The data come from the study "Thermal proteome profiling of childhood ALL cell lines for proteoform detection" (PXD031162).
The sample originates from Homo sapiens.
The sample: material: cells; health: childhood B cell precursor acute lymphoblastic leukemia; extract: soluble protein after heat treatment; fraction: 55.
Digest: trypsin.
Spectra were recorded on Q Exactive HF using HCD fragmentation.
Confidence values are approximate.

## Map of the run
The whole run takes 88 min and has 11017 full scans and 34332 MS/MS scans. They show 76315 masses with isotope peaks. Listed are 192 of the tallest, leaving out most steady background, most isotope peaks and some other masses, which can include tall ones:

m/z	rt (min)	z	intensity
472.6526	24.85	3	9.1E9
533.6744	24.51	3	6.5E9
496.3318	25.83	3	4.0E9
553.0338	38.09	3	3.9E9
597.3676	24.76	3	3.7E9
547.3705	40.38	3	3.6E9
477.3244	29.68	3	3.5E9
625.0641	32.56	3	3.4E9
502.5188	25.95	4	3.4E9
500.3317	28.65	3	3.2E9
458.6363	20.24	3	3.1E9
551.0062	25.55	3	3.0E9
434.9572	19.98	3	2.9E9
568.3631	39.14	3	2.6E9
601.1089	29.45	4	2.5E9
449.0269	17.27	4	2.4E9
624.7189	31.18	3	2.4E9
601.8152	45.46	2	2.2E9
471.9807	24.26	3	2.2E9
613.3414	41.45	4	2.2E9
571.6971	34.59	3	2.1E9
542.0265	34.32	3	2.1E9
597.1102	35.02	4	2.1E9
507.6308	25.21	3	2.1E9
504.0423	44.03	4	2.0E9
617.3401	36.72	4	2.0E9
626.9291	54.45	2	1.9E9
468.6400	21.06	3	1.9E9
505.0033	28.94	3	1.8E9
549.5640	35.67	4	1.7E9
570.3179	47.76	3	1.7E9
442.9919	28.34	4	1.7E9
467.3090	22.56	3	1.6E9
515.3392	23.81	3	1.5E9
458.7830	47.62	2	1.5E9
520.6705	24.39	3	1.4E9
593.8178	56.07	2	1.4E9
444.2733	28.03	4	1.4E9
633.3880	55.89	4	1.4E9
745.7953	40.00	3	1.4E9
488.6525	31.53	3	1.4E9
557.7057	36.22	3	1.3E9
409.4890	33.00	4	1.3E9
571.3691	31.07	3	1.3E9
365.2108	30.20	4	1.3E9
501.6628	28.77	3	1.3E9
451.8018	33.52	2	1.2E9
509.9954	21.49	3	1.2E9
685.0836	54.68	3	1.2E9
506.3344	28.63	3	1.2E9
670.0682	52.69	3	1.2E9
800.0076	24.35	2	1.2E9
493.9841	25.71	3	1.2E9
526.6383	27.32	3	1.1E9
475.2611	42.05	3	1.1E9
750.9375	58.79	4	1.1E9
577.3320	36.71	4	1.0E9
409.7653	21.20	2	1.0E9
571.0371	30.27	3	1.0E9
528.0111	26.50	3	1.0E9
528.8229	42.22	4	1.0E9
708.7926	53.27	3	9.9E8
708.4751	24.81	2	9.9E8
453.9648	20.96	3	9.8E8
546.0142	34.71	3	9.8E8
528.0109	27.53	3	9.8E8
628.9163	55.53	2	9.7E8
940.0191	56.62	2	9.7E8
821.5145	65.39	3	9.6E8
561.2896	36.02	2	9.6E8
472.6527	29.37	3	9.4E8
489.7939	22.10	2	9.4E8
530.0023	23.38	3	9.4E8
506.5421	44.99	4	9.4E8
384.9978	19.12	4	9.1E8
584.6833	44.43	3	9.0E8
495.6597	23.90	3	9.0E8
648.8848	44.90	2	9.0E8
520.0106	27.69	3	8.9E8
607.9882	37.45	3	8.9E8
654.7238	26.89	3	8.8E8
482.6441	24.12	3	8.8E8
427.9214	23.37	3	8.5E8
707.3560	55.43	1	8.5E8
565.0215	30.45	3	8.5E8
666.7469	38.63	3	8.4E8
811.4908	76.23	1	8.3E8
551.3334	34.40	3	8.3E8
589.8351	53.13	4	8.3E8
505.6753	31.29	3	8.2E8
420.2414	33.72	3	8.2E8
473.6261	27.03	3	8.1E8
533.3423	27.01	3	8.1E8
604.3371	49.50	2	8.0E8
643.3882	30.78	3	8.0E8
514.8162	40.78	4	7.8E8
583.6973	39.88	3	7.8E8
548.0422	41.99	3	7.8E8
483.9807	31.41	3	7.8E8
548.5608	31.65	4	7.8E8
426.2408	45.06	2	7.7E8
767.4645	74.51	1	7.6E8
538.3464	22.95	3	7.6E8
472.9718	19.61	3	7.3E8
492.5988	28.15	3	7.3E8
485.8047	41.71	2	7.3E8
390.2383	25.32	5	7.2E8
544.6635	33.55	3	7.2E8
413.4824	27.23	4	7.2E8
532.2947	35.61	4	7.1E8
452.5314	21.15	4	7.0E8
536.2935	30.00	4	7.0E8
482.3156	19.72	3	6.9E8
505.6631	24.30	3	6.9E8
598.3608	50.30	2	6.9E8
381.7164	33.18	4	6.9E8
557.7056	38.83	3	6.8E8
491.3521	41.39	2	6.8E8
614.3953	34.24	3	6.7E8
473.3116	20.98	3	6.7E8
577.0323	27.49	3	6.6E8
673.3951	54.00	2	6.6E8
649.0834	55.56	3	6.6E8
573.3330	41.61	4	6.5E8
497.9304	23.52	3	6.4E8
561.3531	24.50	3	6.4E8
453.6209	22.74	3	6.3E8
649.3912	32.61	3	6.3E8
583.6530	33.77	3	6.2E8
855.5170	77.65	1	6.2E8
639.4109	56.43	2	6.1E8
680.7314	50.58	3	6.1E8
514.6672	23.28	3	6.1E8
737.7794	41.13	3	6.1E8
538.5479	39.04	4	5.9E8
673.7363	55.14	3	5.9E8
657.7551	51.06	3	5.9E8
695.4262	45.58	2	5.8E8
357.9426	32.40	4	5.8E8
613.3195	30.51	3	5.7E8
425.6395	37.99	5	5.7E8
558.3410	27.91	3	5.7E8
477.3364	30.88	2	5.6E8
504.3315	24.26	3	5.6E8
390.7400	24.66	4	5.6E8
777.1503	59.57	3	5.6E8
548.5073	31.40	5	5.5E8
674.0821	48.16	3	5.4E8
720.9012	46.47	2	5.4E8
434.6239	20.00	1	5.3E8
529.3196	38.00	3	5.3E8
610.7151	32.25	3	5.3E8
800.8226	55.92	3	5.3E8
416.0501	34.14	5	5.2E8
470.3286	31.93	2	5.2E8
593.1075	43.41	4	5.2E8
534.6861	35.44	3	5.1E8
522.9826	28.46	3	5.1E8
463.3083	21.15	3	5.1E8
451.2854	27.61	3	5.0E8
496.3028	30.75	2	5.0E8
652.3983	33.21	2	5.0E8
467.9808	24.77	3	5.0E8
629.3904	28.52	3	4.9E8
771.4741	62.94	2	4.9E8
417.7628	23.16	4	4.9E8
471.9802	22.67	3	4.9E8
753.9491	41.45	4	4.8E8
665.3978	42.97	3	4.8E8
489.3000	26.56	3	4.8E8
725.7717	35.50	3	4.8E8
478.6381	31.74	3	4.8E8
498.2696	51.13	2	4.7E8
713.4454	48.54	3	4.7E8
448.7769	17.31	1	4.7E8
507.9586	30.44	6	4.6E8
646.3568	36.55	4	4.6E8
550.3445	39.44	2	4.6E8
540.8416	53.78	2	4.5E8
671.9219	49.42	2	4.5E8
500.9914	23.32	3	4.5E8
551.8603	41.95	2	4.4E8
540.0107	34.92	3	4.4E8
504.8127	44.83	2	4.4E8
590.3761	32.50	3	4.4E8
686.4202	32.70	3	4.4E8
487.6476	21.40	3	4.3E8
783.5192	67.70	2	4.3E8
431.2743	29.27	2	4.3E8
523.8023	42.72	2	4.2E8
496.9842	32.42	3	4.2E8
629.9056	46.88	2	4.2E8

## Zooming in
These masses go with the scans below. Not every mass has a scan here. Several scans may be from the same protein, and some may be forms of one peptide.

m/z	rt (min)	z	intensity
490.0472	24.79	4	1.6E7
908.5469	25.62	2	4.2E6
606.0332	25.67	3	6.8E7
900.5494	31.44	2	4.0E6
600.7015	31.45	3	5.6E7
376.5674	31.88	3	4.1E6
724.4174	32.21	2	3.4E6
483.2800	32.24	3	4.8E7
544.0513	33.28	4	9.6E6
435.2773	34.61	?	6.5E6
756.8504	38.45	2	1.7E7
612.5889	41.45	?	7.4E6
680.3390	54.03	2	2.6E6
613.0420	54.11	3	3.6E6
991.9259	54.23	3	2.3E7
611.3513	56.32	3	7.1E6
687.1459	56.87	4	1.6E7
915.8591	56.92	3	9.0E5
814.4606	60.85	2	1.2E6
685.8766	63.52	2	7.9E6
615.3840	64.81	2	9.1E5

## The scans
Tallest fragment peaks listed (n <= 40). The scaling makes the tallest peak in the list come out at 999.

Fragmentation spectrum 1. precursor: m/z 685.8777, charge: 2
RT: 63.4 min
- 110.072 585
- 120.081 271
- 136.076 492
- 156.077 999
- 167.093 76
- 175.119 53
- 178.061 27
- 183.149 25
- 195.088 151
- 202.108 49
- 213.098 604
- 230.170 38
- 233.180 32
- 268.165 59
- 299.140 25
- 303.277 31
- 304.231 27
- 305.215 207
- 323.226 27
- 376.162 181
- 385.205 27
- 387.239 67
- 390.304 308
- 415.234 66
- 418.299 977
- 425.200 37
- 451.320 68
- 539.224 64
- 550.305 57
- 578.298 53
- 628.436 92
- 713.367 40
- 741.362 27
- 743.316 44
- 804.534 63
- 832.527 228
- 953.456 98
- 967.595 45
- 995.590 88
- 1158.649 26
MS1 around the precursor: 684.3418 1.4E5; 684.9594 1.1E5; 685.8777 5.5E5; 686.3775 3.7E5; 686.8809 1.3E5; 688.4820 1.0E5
Assigned peaks: 110.072 [immonium H]; 120.081 [immonium F]; 136.076 [immonium Y]; 156.077 [y1]; 195.088 [y2-H2O]; 213.098 [y2]; 268.165 [PLG internal]; 305.215 [whole tag]; 376.162 [y3]; 390.304 [a1]; 415.234 [PLGF internal]; 418.299 [b1]; 539.224 [y4]; 578.298 [PLGFY internal]; 628.436 [b3]; 741.362 [PLGFYY internal]; 743.316 [y6]; 804.534 [a5]; 832.527 [b5]; 953.456 [y8]; 967.595 [a6]; 995.590 [b6]; 1158.649 [b7]
Peptide call: (tmtpro)-IPLGFYYGH (high)
From: Dual E2 ubiquitin-conjugating enzyme/E3 ubiquitin-protein ligase BIRC6 (BIRC6, Q9NR09)

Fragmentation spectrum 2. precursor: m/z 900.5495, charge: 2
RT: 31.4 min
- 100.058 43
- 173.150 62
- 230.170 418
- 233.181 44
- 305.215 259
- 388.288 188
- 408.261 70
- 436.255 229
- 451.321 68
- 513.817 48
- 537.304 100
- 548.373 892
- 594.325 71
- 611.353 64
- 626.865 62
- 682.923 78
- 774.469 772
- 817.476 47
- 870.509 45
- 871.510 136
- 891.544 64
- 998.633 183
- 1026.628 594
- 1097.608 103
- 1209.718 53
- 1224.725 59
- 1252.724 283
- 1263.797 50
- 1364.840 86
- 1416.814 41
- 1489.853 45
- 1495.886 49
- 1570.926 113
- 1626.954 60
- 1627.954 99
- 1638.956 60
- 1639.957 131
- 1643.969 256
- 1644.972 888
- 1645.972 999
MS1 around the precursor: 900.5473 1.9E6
Assigned peaks: 305.215 [whole tag]; 408.261 [a1]; 436.255 [b1]; 451.321 [y1]; 513.817 [b4++]; 537.304 [b2]; 548.373 [y2]; 594.325 [b3]; 626.865 [b6++]; 682.923 [y7++]; 774.469 [y4]; 891.544 [precursor-H2O++]; 998.633 [a4]; 1026.628 [b4]; 1224.725 [a6]; 1252.724 [b6]; 1263.797 [y6]; 1364.840 [y7]
Peptide call: (tmtpro)-MTGK(tmtpro)PEPK(tmtpro) (high)
From: 5'-nucleotidase domain-containing protein 1 (NT5DC1, Q5TFE4)

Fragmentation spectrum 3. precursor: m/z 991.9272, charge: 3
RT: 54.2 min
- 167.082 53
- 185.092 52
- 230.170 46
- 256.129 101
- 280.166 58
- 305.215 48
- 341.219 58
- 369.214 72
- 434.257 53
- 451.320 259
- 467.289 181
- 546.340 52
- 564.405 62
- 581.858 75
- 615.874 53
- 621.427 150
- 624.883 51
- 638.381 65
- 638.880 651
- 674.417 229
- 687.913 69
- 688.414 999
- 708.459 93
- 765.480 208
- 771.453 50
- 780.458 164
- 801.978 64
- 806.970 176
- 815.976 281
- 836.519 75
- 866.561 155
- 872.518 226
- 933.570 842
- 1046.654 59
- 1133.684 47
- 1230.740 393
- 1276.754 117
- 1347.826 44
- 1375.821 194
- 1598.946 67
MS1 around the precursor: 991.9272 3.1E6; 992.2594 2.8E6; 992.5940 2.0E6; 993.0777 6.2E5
Assigned peaks: 167.082 [PS-H2O internal]; 185.092 [PS internal]; 256.129 [PSA internal]; 305.215 [whole tag]; 369.214 [PSAL internal]; 434.257 [b1]; 451.320 [y1]; 467.289 [y7++]; 546.340 [b4++]; 564.405 [y2]; 581.858 [b5++]; 615.874 [y10++]; 621.427 [y3]; 638.880 [b6++]; 688.414 [b7++]; 708.459 [y4]; 765.480 [y5]; 771.453 [b9-H2O++]; 780.458 [b9++]; 806.970 [b10-H2O++]; 815.976 [b10++]; 836.519 [y6]; 866.561 [b2]; 872.518 [b11++]; 933.570 [y7]; 1046.654 [y8]; 1133.684 [y9]; 1230.740 [y10]; 1276.754 [b6]; 1347.826 [a7]; 1375.821 [b7]; 1598.946 [y14]
Peptide call: (tmtpro)-EK(tmtpro)PQANVPSALPSLPAGSGLK(tmtpro) (high)
From: Craniofacial development protein 1 (CFDP1, Q9UEE9)

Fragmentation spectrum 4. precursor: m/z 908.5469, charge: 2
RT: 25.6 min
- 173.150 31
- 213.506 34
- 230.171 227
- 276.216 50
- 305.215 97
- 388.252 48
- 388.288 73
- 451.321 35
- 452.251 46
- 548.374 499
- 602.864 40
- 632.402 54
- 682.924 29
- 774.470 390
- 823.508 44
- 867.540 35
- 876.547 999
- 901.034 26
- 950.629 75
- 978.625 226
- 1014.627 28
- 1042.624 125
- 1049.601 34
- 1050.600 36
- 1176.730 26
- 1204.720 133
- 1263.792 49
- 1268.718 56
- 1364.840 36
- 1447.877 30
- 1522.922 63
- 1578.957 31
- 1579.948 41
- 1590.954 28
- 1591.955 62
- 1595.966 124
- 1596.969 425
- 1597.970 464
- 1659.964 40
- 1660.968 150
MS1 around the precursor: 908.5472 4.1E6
Relative to scan 2, the neutral mass is about 15.99 Da heavier. Shared peaks include scan 2's y1, y2, y4, y6, y7 and y7++. Shifted by that mass: that scan's b1 to 452.251, b4 to 1042.624, b6 to 1268.718.
Assigned peaks: 305.215 [whole tag]; 451.321 [y1]; 452.251 [b1]; 548.374 [y2]; 632.402 [y6++]; 682.924 [y7++]; 774.470 [y4]; 876.547 [precursor-CH4SO++]; 978.625 [b4-CH4SO]; 1014.627 [a4]; 1042.624 [b4]; 1204.720 [b6-CH4SO]; 1263.792 [y6]; 1268.718 [b6]; 1364.840 [y7]
Peptide call: (tmtpro)-M(ox)TGK(tmtpro)PEPK(tmtpro) (high)
From: 5'-nucleotidase domain-containing protein 1 (NT5DC1, Q5TFE4)

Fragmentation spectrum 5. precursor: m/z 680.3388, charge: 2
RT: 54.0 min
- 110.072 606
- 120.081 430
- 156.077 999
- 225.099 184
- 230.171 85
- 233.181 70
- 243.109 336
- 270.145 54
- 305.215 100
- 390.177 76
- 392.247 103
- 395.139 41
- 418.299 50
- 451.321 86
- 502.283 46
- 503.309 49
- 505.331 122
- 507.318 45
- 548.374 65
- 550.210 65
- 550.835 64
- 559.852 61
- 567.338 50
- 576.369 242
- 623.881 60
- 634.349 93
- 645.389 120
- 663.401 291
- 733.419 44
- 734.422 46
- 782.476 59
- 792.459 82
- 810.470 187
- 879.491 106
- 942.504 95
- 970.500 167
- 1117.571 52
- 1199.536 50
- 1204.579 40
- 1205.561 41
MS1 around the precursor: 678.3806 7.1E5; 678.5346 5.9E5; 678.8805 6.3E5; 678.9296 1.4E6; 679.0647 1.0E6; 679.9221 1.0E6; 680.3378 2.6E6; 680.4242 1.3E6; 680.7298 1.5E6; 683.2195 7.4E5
Assigned peaks: 110.072 [immonium H]; 120.081 [immonium F]; 156.077 [y1]; 225.099 [y2-H2O]; 243.109 [y2]; 305.215 [whole tag]; 390.177 [y3]; 392.247 [b1]; 395.139 [SFC(cam) internal]; 505.331 [b2]; 548.374 [a3]; 550.210 [y4]; 576.369 [b3]; 645.389 [b4-H2O]; 663.401 [b4]; 782.476 [a5]; 792.459 [b5-H2O]; 810.470 [b5]; 942.504 [a6]; 970.500 [b6]; 1117.571 [b7]
Peptide call: (tmtpro)-SLASFC(cam)FSH (high)
From: Dual E2 ubiquitin-conjugating enzyme/E3 ubiquitin-protein ligase BIRC6 (BIRC6, Q9NR09)

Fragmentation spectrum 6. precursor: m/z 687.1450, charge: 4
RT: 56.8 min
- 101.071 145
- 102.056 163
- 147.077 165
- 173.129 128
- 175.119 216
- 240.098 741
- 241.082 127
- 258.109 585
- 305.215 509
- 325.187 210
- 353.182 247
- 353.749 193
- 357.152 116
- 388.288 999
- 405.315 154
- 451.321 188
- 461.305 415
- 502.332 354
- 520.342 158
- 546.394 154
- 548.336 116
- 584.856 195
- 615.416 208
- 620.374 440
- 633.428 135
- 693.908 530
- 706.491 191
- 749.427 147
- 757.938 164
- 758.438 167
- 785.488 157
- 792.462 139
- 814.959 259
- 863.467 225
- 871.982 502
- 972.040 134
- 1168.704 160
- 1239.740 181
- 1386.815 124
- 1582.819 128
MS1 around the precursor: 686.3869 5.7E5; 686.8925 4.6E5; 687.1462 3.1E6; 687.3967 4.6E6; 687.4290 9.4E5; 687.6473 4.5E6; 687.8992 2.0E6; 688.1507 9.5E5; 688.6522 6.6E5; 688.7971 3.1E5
Assigned peaks: 101.071 [immonium Q]; 102.056 [a1]; 175.119 [y1]; 240.098 [b2-H2O]; 241.082 [b2-NH3]; 258.109 [b2]; 305.215 [whole tag]; 353.182 [b3-H2O]; 353.749 [y3++]; 357.152 [NNQ internal]; 502.332 [K(tmtpro)S-H2O internal]; 520.342 [K(tmtpro)S internal]; 546.394 [IK(tmtpro) internal]; 548.336 [DK(tmtpro) internal]; 584.856 [y7++]; 615.416 [IK(tmtpro)S-H2O internal]; 620.374 [y8++]; 633.428 [IK(tmtpro)S internal]; 693.908 [y9++]; 706.491 [y3]; 749.427 [y10-NH3++]; 757.938 [y10++]; 758.438 [y10++ iso1]; 785.488 [b4-H2O]; 792.462 [y15+++]; 814.959 [y11++]; 863.467 [y12-NH3++]; 871.982 [y12++]; 972.040 [y14++]; 1168.704 [y7]; 1239.740 [y8]; 1386.815 [y9]
Peptide call: EQIK(tmtpro)SLNNQFASFIDK(tmtpro)VR (high)
From: Keratin, type II cytoskeletal 1 (KRT1, P04264) (or a close relative), a common contaminant

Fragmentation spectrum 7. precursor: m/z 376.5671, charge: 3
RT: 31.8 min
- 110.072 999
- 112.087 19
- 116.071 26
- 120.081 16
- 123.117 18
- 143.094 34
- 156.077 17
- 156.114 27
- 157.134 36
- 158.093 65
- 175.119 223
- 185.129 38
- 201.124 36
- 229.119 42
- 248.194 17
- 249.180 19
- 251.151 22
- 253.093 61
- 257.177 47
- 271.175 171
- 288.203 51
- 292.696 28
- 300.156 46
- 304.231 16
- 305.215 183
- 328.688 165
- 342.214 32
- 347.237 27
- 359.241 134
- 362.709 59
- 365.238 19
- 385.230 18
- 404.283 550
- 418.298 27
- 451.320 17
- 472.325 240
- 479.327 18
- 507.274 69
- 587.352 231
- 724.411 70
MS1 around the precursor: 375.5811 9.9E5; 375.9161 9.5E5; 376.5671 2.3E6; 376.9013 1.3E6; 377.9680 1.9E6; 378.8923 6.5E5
Assigned peaks: 110.072 [immonium H]; 112.087 [immonium R-NH3]; 157.134 [LA-CO internal]; 158.093 [y1-NH3]; 175.119 [y1]; 185.129 [LA internal]; 201.124 [DL-CO internal]; 229.119 [DL internal]; 253.093 [HD internal]; 271.175 [b2++]; 288.203 [y2]; 300.156 [DLA internal]; 305.215 [whole tag]; 328.688 [b3++]; 342.214 [y3-NH3]; 359.241 [y3]; 362.709 [y6++]; 385.230 [b4++]; 404.283 [b1]; 472.325 [y4]; 587.352 [y5]; 724.411 [y6]
Peptide call: (tmtpro)-VHDLALR (high)
From: Putative RNA-binding protein Luc7-like 2 (LUC7L2, Q9Y383)

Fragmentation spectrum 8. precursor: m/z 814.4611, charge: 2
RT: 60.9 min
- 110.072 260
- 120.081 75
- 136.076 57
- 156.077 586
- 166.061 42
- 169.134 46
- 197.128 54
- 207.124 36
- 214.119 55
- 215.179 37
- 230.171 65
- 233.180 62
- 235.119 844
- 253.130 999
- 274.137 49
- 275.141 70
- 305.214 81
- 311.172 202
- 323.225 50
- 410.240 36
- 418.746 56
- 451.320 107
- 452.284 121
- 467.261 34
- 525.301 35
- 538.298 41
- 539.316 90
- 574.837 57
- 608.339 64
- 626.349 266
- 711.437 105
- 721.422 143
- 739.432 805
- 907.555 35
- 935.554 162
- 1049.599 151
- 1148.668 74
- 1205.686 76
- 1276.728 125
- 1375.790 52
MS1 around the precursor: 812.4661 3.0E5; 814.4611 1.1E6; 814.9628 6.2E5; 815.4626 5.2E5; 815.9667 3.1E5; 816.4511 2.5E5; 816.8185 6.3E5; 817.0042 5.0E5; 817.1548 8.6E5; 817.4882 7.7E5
Assigned peaks: 110.072 [immonium H]; 120.081 [immonium F]; 156.077 [y1]; 169.134 [PV-CO internal]; 197.128 [PV internal]; 214.119 [VN internal]; 235.119 [y2-H2O]; 253.130 [y2]; 305.214 [whole tag]; 311.172 [PVN internal]; 410.240 [PVNV internal]; 452.284 [b1]; 467.261 [PVNVG internal]; 538.298 [PVNVGA internal]; 539.316 [b2]; 608.339 [b3-H2O]; 626.349 [b3]; 711.437 [a4]; 721.422 [b4-H2O]; 739.432 [b4]; 907.555 [a6]; 935.554 [b6]; 1049.599 [b7]; 1148.668 [b8]; 1205.686 [b9]; 1276.728 [b10]; 1375.790 [b11]
Peptide call: (tmtpro)-FSSLPVNVGAVPH (high)
From: Transcription factor HIVEP2 (HIVEP2, P31629)

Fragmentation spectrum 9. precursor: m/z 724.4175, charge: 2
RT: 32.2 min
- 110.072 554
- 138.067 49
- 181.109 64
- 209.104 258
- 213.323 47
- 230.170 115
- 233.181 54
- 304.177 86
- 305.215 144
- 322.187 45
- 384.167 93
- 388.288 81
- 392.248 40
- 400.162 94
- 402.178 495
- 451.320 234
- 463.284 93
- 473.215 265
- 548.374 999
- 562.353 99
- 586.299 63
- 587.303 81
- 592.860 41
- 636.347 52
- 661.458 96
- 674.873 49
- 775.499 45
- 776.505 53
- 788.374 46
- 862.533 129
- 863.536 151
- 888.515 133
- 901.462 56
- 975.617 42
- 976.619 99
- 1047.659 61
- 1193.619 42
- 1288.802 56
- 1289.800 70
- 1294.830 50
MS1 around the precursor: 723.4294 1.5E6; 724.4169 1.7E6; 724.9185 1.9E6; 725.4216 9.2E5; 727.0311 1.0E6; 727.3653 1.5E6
Assigned peaks: 110.072 [immonium H]; 181.109 [HA-CO internal]; 209.104 [HA internal]; 305.215 [whole tag]; 322.187 [HAL internal]; 384.167 [b3-H2O]; 402.178 [b3]; 451.320 [y1]; 473.215 [b4]; 548.374 [y2]; 586.299 [b5]; 661.458 [y3]; 775.499 [y4]; 862.533 [y5]; 975.617 [y6]
Peptide call: TYHALSNLPK(tmtpro) (high)
From: 26S proteasome non-ATPase regulatory subunit 11 (PSMD11, O00231)

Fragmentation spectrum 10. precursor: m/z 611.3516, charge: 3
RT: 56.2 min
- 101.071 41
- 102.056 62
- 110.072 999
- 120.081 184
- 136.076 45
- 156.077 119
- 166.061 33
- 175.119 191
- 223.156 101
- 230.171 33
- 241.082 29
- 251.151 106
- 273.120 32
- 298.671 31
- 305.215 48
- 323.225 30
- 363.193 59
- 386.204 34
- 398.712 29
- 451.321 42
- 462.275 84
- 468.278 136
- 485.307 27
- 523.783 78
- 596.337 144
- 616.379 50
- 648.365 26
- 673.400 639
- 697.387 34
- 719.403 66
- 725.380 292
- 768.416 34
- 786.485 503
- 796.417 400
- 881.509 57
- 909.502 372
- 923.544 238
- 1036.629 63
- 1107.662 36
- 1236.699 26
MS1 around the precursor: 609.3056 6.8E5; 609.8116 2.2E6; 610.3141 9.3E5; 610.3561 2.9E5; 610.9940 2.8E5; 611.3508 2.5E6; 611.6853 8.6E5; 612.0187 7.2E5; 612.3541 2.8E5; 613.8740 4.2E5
Assigned peaks: 101.071 [immonium Q]; 102.056 [immonium E]; 110.072 [immonium H]; 136.076 [immonium Y]; 175.119 [y1]; 223.156 [LH-CO internal]; 251.151 [LH internal]; 273.120 [GSQ internal]; 305.215 [whole tag]; 386.204 [LGSQ internal]; 462.275 [y8++]; 468.278 [b1]; 523.783 [b6++]; 596.337 [b2]; 616.379 [y5]; 673.400 [y6]; 697.387 [a3]; 725.380 [b3]; 786.485 [y7]; 796.417 [b4]; 881.509 [a5]; 909.502 [b5]; 923.544 [y8]; 1036.629 [y9]; 1107.662 [y10]; 1236.699 [y11]
Peptide call: (tmtpro)-YQEALHLGSQLLR (high)
From: 26S proteasome non-ATPase regulatory subunit 11 (PSMD11, O00231)

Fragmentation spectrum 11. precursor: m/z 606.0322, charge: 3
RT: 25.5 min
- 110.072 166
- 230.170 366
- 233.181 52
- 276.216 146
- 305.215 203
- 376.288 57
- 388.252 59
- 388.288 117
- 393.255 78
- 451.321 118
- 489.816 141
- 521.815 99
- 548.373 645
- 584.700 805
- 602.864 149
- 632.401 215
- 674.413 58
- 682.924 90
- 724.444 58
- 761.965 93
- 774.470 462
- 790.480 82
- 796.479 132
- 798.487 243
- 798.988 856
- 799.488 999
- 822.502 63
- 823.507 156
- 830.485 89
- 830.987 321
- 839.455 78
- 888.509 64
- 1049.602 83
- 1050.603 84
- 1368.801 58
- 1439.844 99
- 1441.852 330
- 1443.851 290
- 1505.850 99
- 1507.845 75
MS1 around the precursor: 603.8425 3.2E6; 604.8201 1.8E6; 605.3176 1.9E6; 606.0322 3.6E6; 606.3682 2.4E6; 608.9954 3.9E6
Same neutral mass as scan 4, in a different charge state and at about the same time. Recurring here: that scan's y1, y2, y4, y6++ and y7++.
Assigned peaks: 305.215 [whole tag]; 451.321 [y1]; 521.815 [b4++]; 548.373 [y2]; 584.700 [precursor-CH4SO+++]; 632.401 [y6++]; 674.413 [y7-NH3++]; 682.924 [y7++]; 774.470 [y4]
Peptide call: (tmtpro)-M(ox)TGK(tmtpro)PEPK(tmtpro) (high)
From: 5'-nucleotidase domain-containing protein 1 (NT5DC1, Q5TFE4)

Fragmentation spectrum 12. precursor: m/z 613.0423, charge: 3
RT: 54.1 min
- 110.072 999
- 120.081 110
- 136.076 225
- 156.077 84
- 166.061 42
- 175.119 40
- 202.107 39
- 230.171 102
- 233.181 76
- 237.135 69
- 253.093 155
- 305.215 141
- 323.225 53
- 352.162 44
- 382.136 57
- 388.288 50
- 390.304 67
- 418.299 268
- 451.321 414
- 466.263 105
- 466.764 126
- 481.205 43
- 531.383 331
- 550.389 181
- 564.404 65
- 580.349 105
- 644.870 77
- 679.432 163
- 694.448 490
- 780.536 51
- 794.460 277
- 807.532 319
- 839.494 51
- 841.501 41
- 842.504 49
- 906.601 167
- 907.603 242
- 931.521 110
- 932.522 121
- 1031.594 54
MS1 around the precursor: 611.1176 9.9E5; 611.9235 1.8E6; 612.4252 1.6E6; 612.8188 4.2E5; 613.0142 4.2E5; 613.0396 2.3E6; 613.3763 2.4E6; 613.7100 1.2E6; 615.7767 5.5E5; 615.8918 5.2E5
Assigned peaks: 110.072 [immonium H]; 136.076 [immonium Y]; 237.135 [VH internal]; 253.093 [HD internal]; 305.215 [whole tag]; 352.162 [VHD internal]; 382.136 [HDE internal]; 390.304 [a1]; 418.299 [b1]; 451.321 [y1]; 466.263 [y5++]; 481.205 [VHDE internal]; 531.383 [b2]; 550.389 [y2]; 644.870 [y8-H2O++]; 679.432 [y3]; 694.448 [b3]; 794.460 [y4]; 807.532 [b4]; 906.601 [b5]; 931.521 [y5]; 932.522 [y5 iso1]
Peptide call: (tmtpro)-IIYIVHDEVK(tmtpro) (high)
From: Proteasome subunit alpha type-3 (PSMA3, P25788)

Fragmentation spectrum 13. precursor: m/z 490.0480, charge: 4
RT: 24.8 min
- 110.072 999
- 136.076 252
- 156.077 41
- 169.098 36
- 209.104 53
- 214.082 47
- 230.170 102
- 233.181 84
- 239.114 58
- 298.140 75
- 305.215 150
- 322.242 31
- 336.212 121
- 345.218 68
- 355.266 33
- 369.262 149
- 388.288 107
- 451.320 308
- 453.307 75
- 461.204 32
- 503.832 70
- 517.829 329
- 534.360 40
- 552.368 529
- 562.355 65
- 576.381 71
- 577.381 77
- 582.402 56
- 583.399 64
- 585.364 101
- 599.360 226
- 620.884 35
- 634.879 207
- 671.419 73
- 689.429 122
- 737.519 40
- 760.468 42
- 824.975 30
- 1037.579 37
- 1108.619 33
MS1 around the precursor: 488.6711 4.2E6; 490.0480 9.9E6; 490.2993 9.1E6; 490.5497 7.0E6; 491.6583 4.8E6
Assigned peaks: 110.072 [immonium H]; 136.076 [immonium Y]; 169.098 [PA internal]; 209.104 [AH internal]; 239.114 [HT internal]; 298.140 [PAE internal]; 305.215 [whole tag]; 336.212 [y3-H2O++]; 345.218 [y3++]; 369.262 [b1++]; 451.320 [y1]; 453.307 [b3++]; 461.204 [PAEY internal]; 517.829 [b4++]; 534.360 [y2-H2O]; 552.368 [y2]; 599.360 [b5++]; 634.879 [b6++]; 671.419 [y3-H2O]; 689.429 [y3]; 737.519 [b1]; 760.468 [y4]
Peptide call: (tmtpro)-K(tmtpro)PAEYAHTK(tmtpro) (high)
From: Transcription factor HIVEP2 (HIVEP2, P31629)

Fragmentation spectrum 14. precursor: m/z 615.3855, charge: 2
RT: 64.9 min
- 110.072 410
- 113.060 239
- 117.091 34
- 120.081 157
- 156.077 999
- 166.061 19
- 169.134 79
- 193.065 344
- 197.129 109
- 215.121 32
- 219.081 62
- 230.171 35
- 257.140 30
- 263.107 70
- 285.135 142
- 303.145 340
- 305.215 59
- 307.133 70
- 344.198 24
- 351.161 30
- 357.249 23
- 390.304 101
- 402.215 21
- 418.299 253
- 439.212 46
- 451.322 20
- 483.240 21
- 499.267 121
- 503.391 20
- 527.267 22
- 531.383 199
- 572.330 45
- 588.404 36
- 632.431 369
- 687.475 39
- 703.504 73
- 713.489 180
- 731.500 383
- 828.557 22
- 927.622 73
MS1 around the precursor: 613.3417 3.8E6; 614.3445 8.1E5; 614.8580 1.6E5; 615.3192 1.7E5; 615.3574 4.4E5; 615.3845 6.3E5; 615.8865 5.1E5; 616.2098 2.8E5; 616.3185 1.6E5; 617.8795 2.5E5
Assigned peaks: 110.072 [immonium H]; 120.081 [immonium F]; 156.077 [y1]; 169.134 [VP-CO internal]; 197.129 [VP internal]; 285.135 [y2-H2O]; 303.145 [y2]; 305.215 [whole tag]; 344.198 [PVF internal]; 390.304 [a1]; 402.215 [y3]; 418.299 [b1]; 499.267 [y4]; 503.391 [a2]; 531.383 [b2]; 632.431 [b3]; 703.504 [a4]; 713.489 [b4-H2O]; 731.500 [b4]; 828.557 [b5]; 927.622 [b6]
Peptide call: (tmtpro)-IITVPVFH (high)
From: Dual E2 ubiquitin-conjugating enzyme/E3 ubiquitin-protein ligase BIRC6 (BIRC6, Q9NR09)

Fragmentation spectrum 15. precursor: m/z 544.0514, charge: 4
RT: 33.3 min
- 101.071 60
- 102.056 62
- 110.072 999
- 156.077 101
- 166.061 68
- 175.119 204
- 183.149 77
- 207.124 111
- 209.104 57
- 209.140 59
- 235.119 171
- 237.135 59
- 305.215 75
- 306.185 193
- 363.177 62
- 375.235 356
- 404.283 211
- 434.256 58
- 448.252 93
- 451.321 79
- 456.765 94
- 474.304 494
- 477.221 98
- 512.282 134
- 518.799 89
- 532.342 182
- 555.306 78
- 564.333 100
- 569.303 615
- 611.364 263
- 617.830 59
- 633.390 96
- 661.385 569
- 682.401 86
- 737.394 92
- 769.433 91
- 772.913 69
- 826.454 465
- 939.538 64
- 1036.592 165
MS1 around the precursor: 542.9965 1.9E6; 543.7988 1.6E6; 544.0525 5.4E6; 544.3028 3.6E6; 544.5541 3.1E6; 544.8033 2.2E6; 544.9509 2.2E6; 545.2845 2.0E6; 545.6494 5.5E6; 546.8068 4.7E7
Assigned peaks: 101.071 [immonium Q]; 102.056 [immonium E]; 110.072 [immonium H]; 175.119 [y1]; 207.124 [PH-CO internal]; 209.104 [AH internal]; 209.140 [HV-CO internal]; 235.119 [PH internal]; 237.135 [HV internal]; 305.215 [whole tag]; 306.185 [y5++]; 363.177 [PHQ internal]; 375.235 [y3]; 404.283 [b1]; 448.252 [b5++]; 474.304 [y4]; 477.221 [PHQN internal]; 512.282 [b6++]; 518.799 [y10++]; 532.342 [b2]; 569.303 [b7++]; 611.364 [y5]; 617.830 [b8++]; 633.390 [a3]; 661.385 [b3]; 682.401 [y6]; 737.394 [b11-H2O++]; 769.433 [y7]; 772.913 [b12-H2O++]; 826.454 [y8]; 939.538 [y9]; 1036.592 [y10]
Peptide call: (tmtpro)-VQEPHQNPLGSAHVSIR (high)
From: Transcription factor HIVEP2 (HIVEP2, P31629)

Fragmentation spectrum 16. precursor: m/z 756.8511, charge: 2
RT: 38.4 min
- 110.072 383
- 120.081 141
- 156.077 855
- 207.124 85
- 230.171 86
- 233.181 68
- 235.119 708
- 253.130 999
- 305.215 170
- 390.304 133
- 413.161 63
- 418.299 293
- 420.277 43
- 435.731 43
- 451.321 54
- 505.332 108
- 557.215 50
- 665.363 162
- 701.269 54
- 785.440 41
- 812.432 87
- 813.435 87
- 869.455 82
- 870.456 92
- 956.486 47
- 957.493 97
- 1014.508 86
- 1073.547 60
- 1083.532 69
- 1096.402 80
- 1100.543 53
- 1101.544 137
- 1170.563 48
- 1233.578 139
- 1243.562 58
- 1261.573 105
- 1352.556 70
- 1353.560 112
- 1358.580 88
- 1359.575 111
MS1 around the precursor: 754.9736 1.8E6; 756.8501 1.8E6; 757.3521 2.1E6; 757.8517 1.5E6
Assigned peaks: 110.072 [immonium H]; 120.081 [immonium F]; 156.077 [y1]; 235.119 [y2-H2O]; 253.130 [y2]; 305.215 [whole tag]; 390.304 [a1]; 413.161 [y3]; 418.299 [b1]; 505.332 [b2]; 557.215 [y5]; 665.363 [b3]; 701.269 [y7]; 812.432 [b4]; 813.435 [b4 iso1]; 869.455 [b5]; 870.456 [b5 iso1]; 956.486 [b6]; 1100.543 [b8]
Peptide call: (tmtpro)-ISC(cam)FGSGSC(cam)PH (high)
From: Dual E2 ubiquitin-conjugating enzyme/E3 ubiquitin-protein ligase BIRC6 (BIRC6, Q9NR09)

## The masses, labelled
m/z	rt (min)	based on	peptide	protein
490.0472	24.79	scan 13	(tmtpro)-K(tmtpro)PAEYAHTK(tmtpro)	HIVEP2
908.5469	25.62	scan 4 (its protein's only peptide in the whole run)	(tmtpro)-M(ox)TGK(tmtpro)PEPK(tmtpro)	NT5DC1 (rests on one peptide)
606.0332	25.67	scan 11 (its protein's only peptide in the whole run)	(tmtpro)-M(ox)TGK(tmtpro)PEPK(tmtpro)	NT5DC1 (rests on one peptide)
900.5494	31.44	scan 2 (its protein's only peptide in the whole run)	(tmtpro)-MTGK(tmtpro)PEPK(tmtpro)	NT5DC1 (rests on one peptide)
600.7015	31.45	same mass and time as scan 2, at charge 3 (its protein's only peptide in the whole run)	(tmtpro)-MTGK(tmtpro)PEPK(tmtpro)	NT5DC1 (rests on one peptide)
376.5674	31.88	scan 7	(tmtpro)-VHDLALR	LUC7L2
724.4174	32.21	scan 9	TYHALSNLPK(tmtpro)	PSMD11
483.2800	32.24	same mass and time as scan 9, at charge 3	TYHALSNLPK(tmtpro)	PSMD11
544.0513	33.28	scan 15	(tmtpro)-VQEPHQNPLGSAHVSIR	HIVEP2
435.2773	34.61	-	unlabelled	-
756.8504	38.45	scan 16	(tmtpro)-ISC(cam)FGSGSC(cam)PH	BIRC6
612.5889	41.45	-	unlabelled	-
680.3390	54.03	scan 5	(tmtpro)-SLASFC(cam)FSH	BIRC6
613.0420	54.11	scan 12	(tmtpro)-IIYIVHDEVK(tmtpro)	PSMA3
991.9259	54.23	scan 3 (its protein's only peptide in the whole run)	(tmtpro)-EK(tmtpro)PQANVPSALPSLPAGSGLK(tmtpro)	CFDP1 (rests on one peptide)
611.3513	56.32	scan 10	(tmtpro)-YQEALHLGSQLLR	PSMD11
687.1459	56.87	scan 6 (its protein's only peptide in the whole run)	EQIK(tmtpro)SLNNQFASFIDK(tmtpro)VR	KRT1 (or a close relative), a contaminant (rests on one peptide)
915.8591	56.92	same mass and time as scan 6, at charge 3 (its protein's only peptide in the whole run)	EQIK(tmtpro)SLNNQFASFIDK(tmtpro)VR	KRT1 (or a close relative), a contaminant (rests on one peptide)
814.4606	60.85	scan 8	(tmtpro)-FSSLPVNVGAVPH	HIVEP2
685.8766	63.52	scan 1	(tmtpro)-IPLGFYYGH	BIRC6
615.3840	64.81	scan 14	(tmtpro)-IITVPVFH	BIRC6

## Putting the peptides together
- Scans 1, 5, 14 and 16: 4 peptides of Dual E2 ubiquitin-conjugating enzyme/E3 ubiquitin-protein ligase BIRC6 (BIRC6, Q9NR09). These scans cover residues 388-398, 1873-1881, 3638-3646 and 3959-3966 of its 4857 residues.
- Scans 8, 13 and 15: 3 peptides of Transcription factor HIVEP2 (HIVEP2, P31629). These scans cover residues 1267-1275, 1943-1955 and 2354-2370 of its 2446 residues.
- Scans 9 and 10: 2 peptides of 26S proteasome non-ATPase regulatory subunit 11 (PSMD11, O00231). These scans cover residues 143-155 and 176-185 of its 422 residues.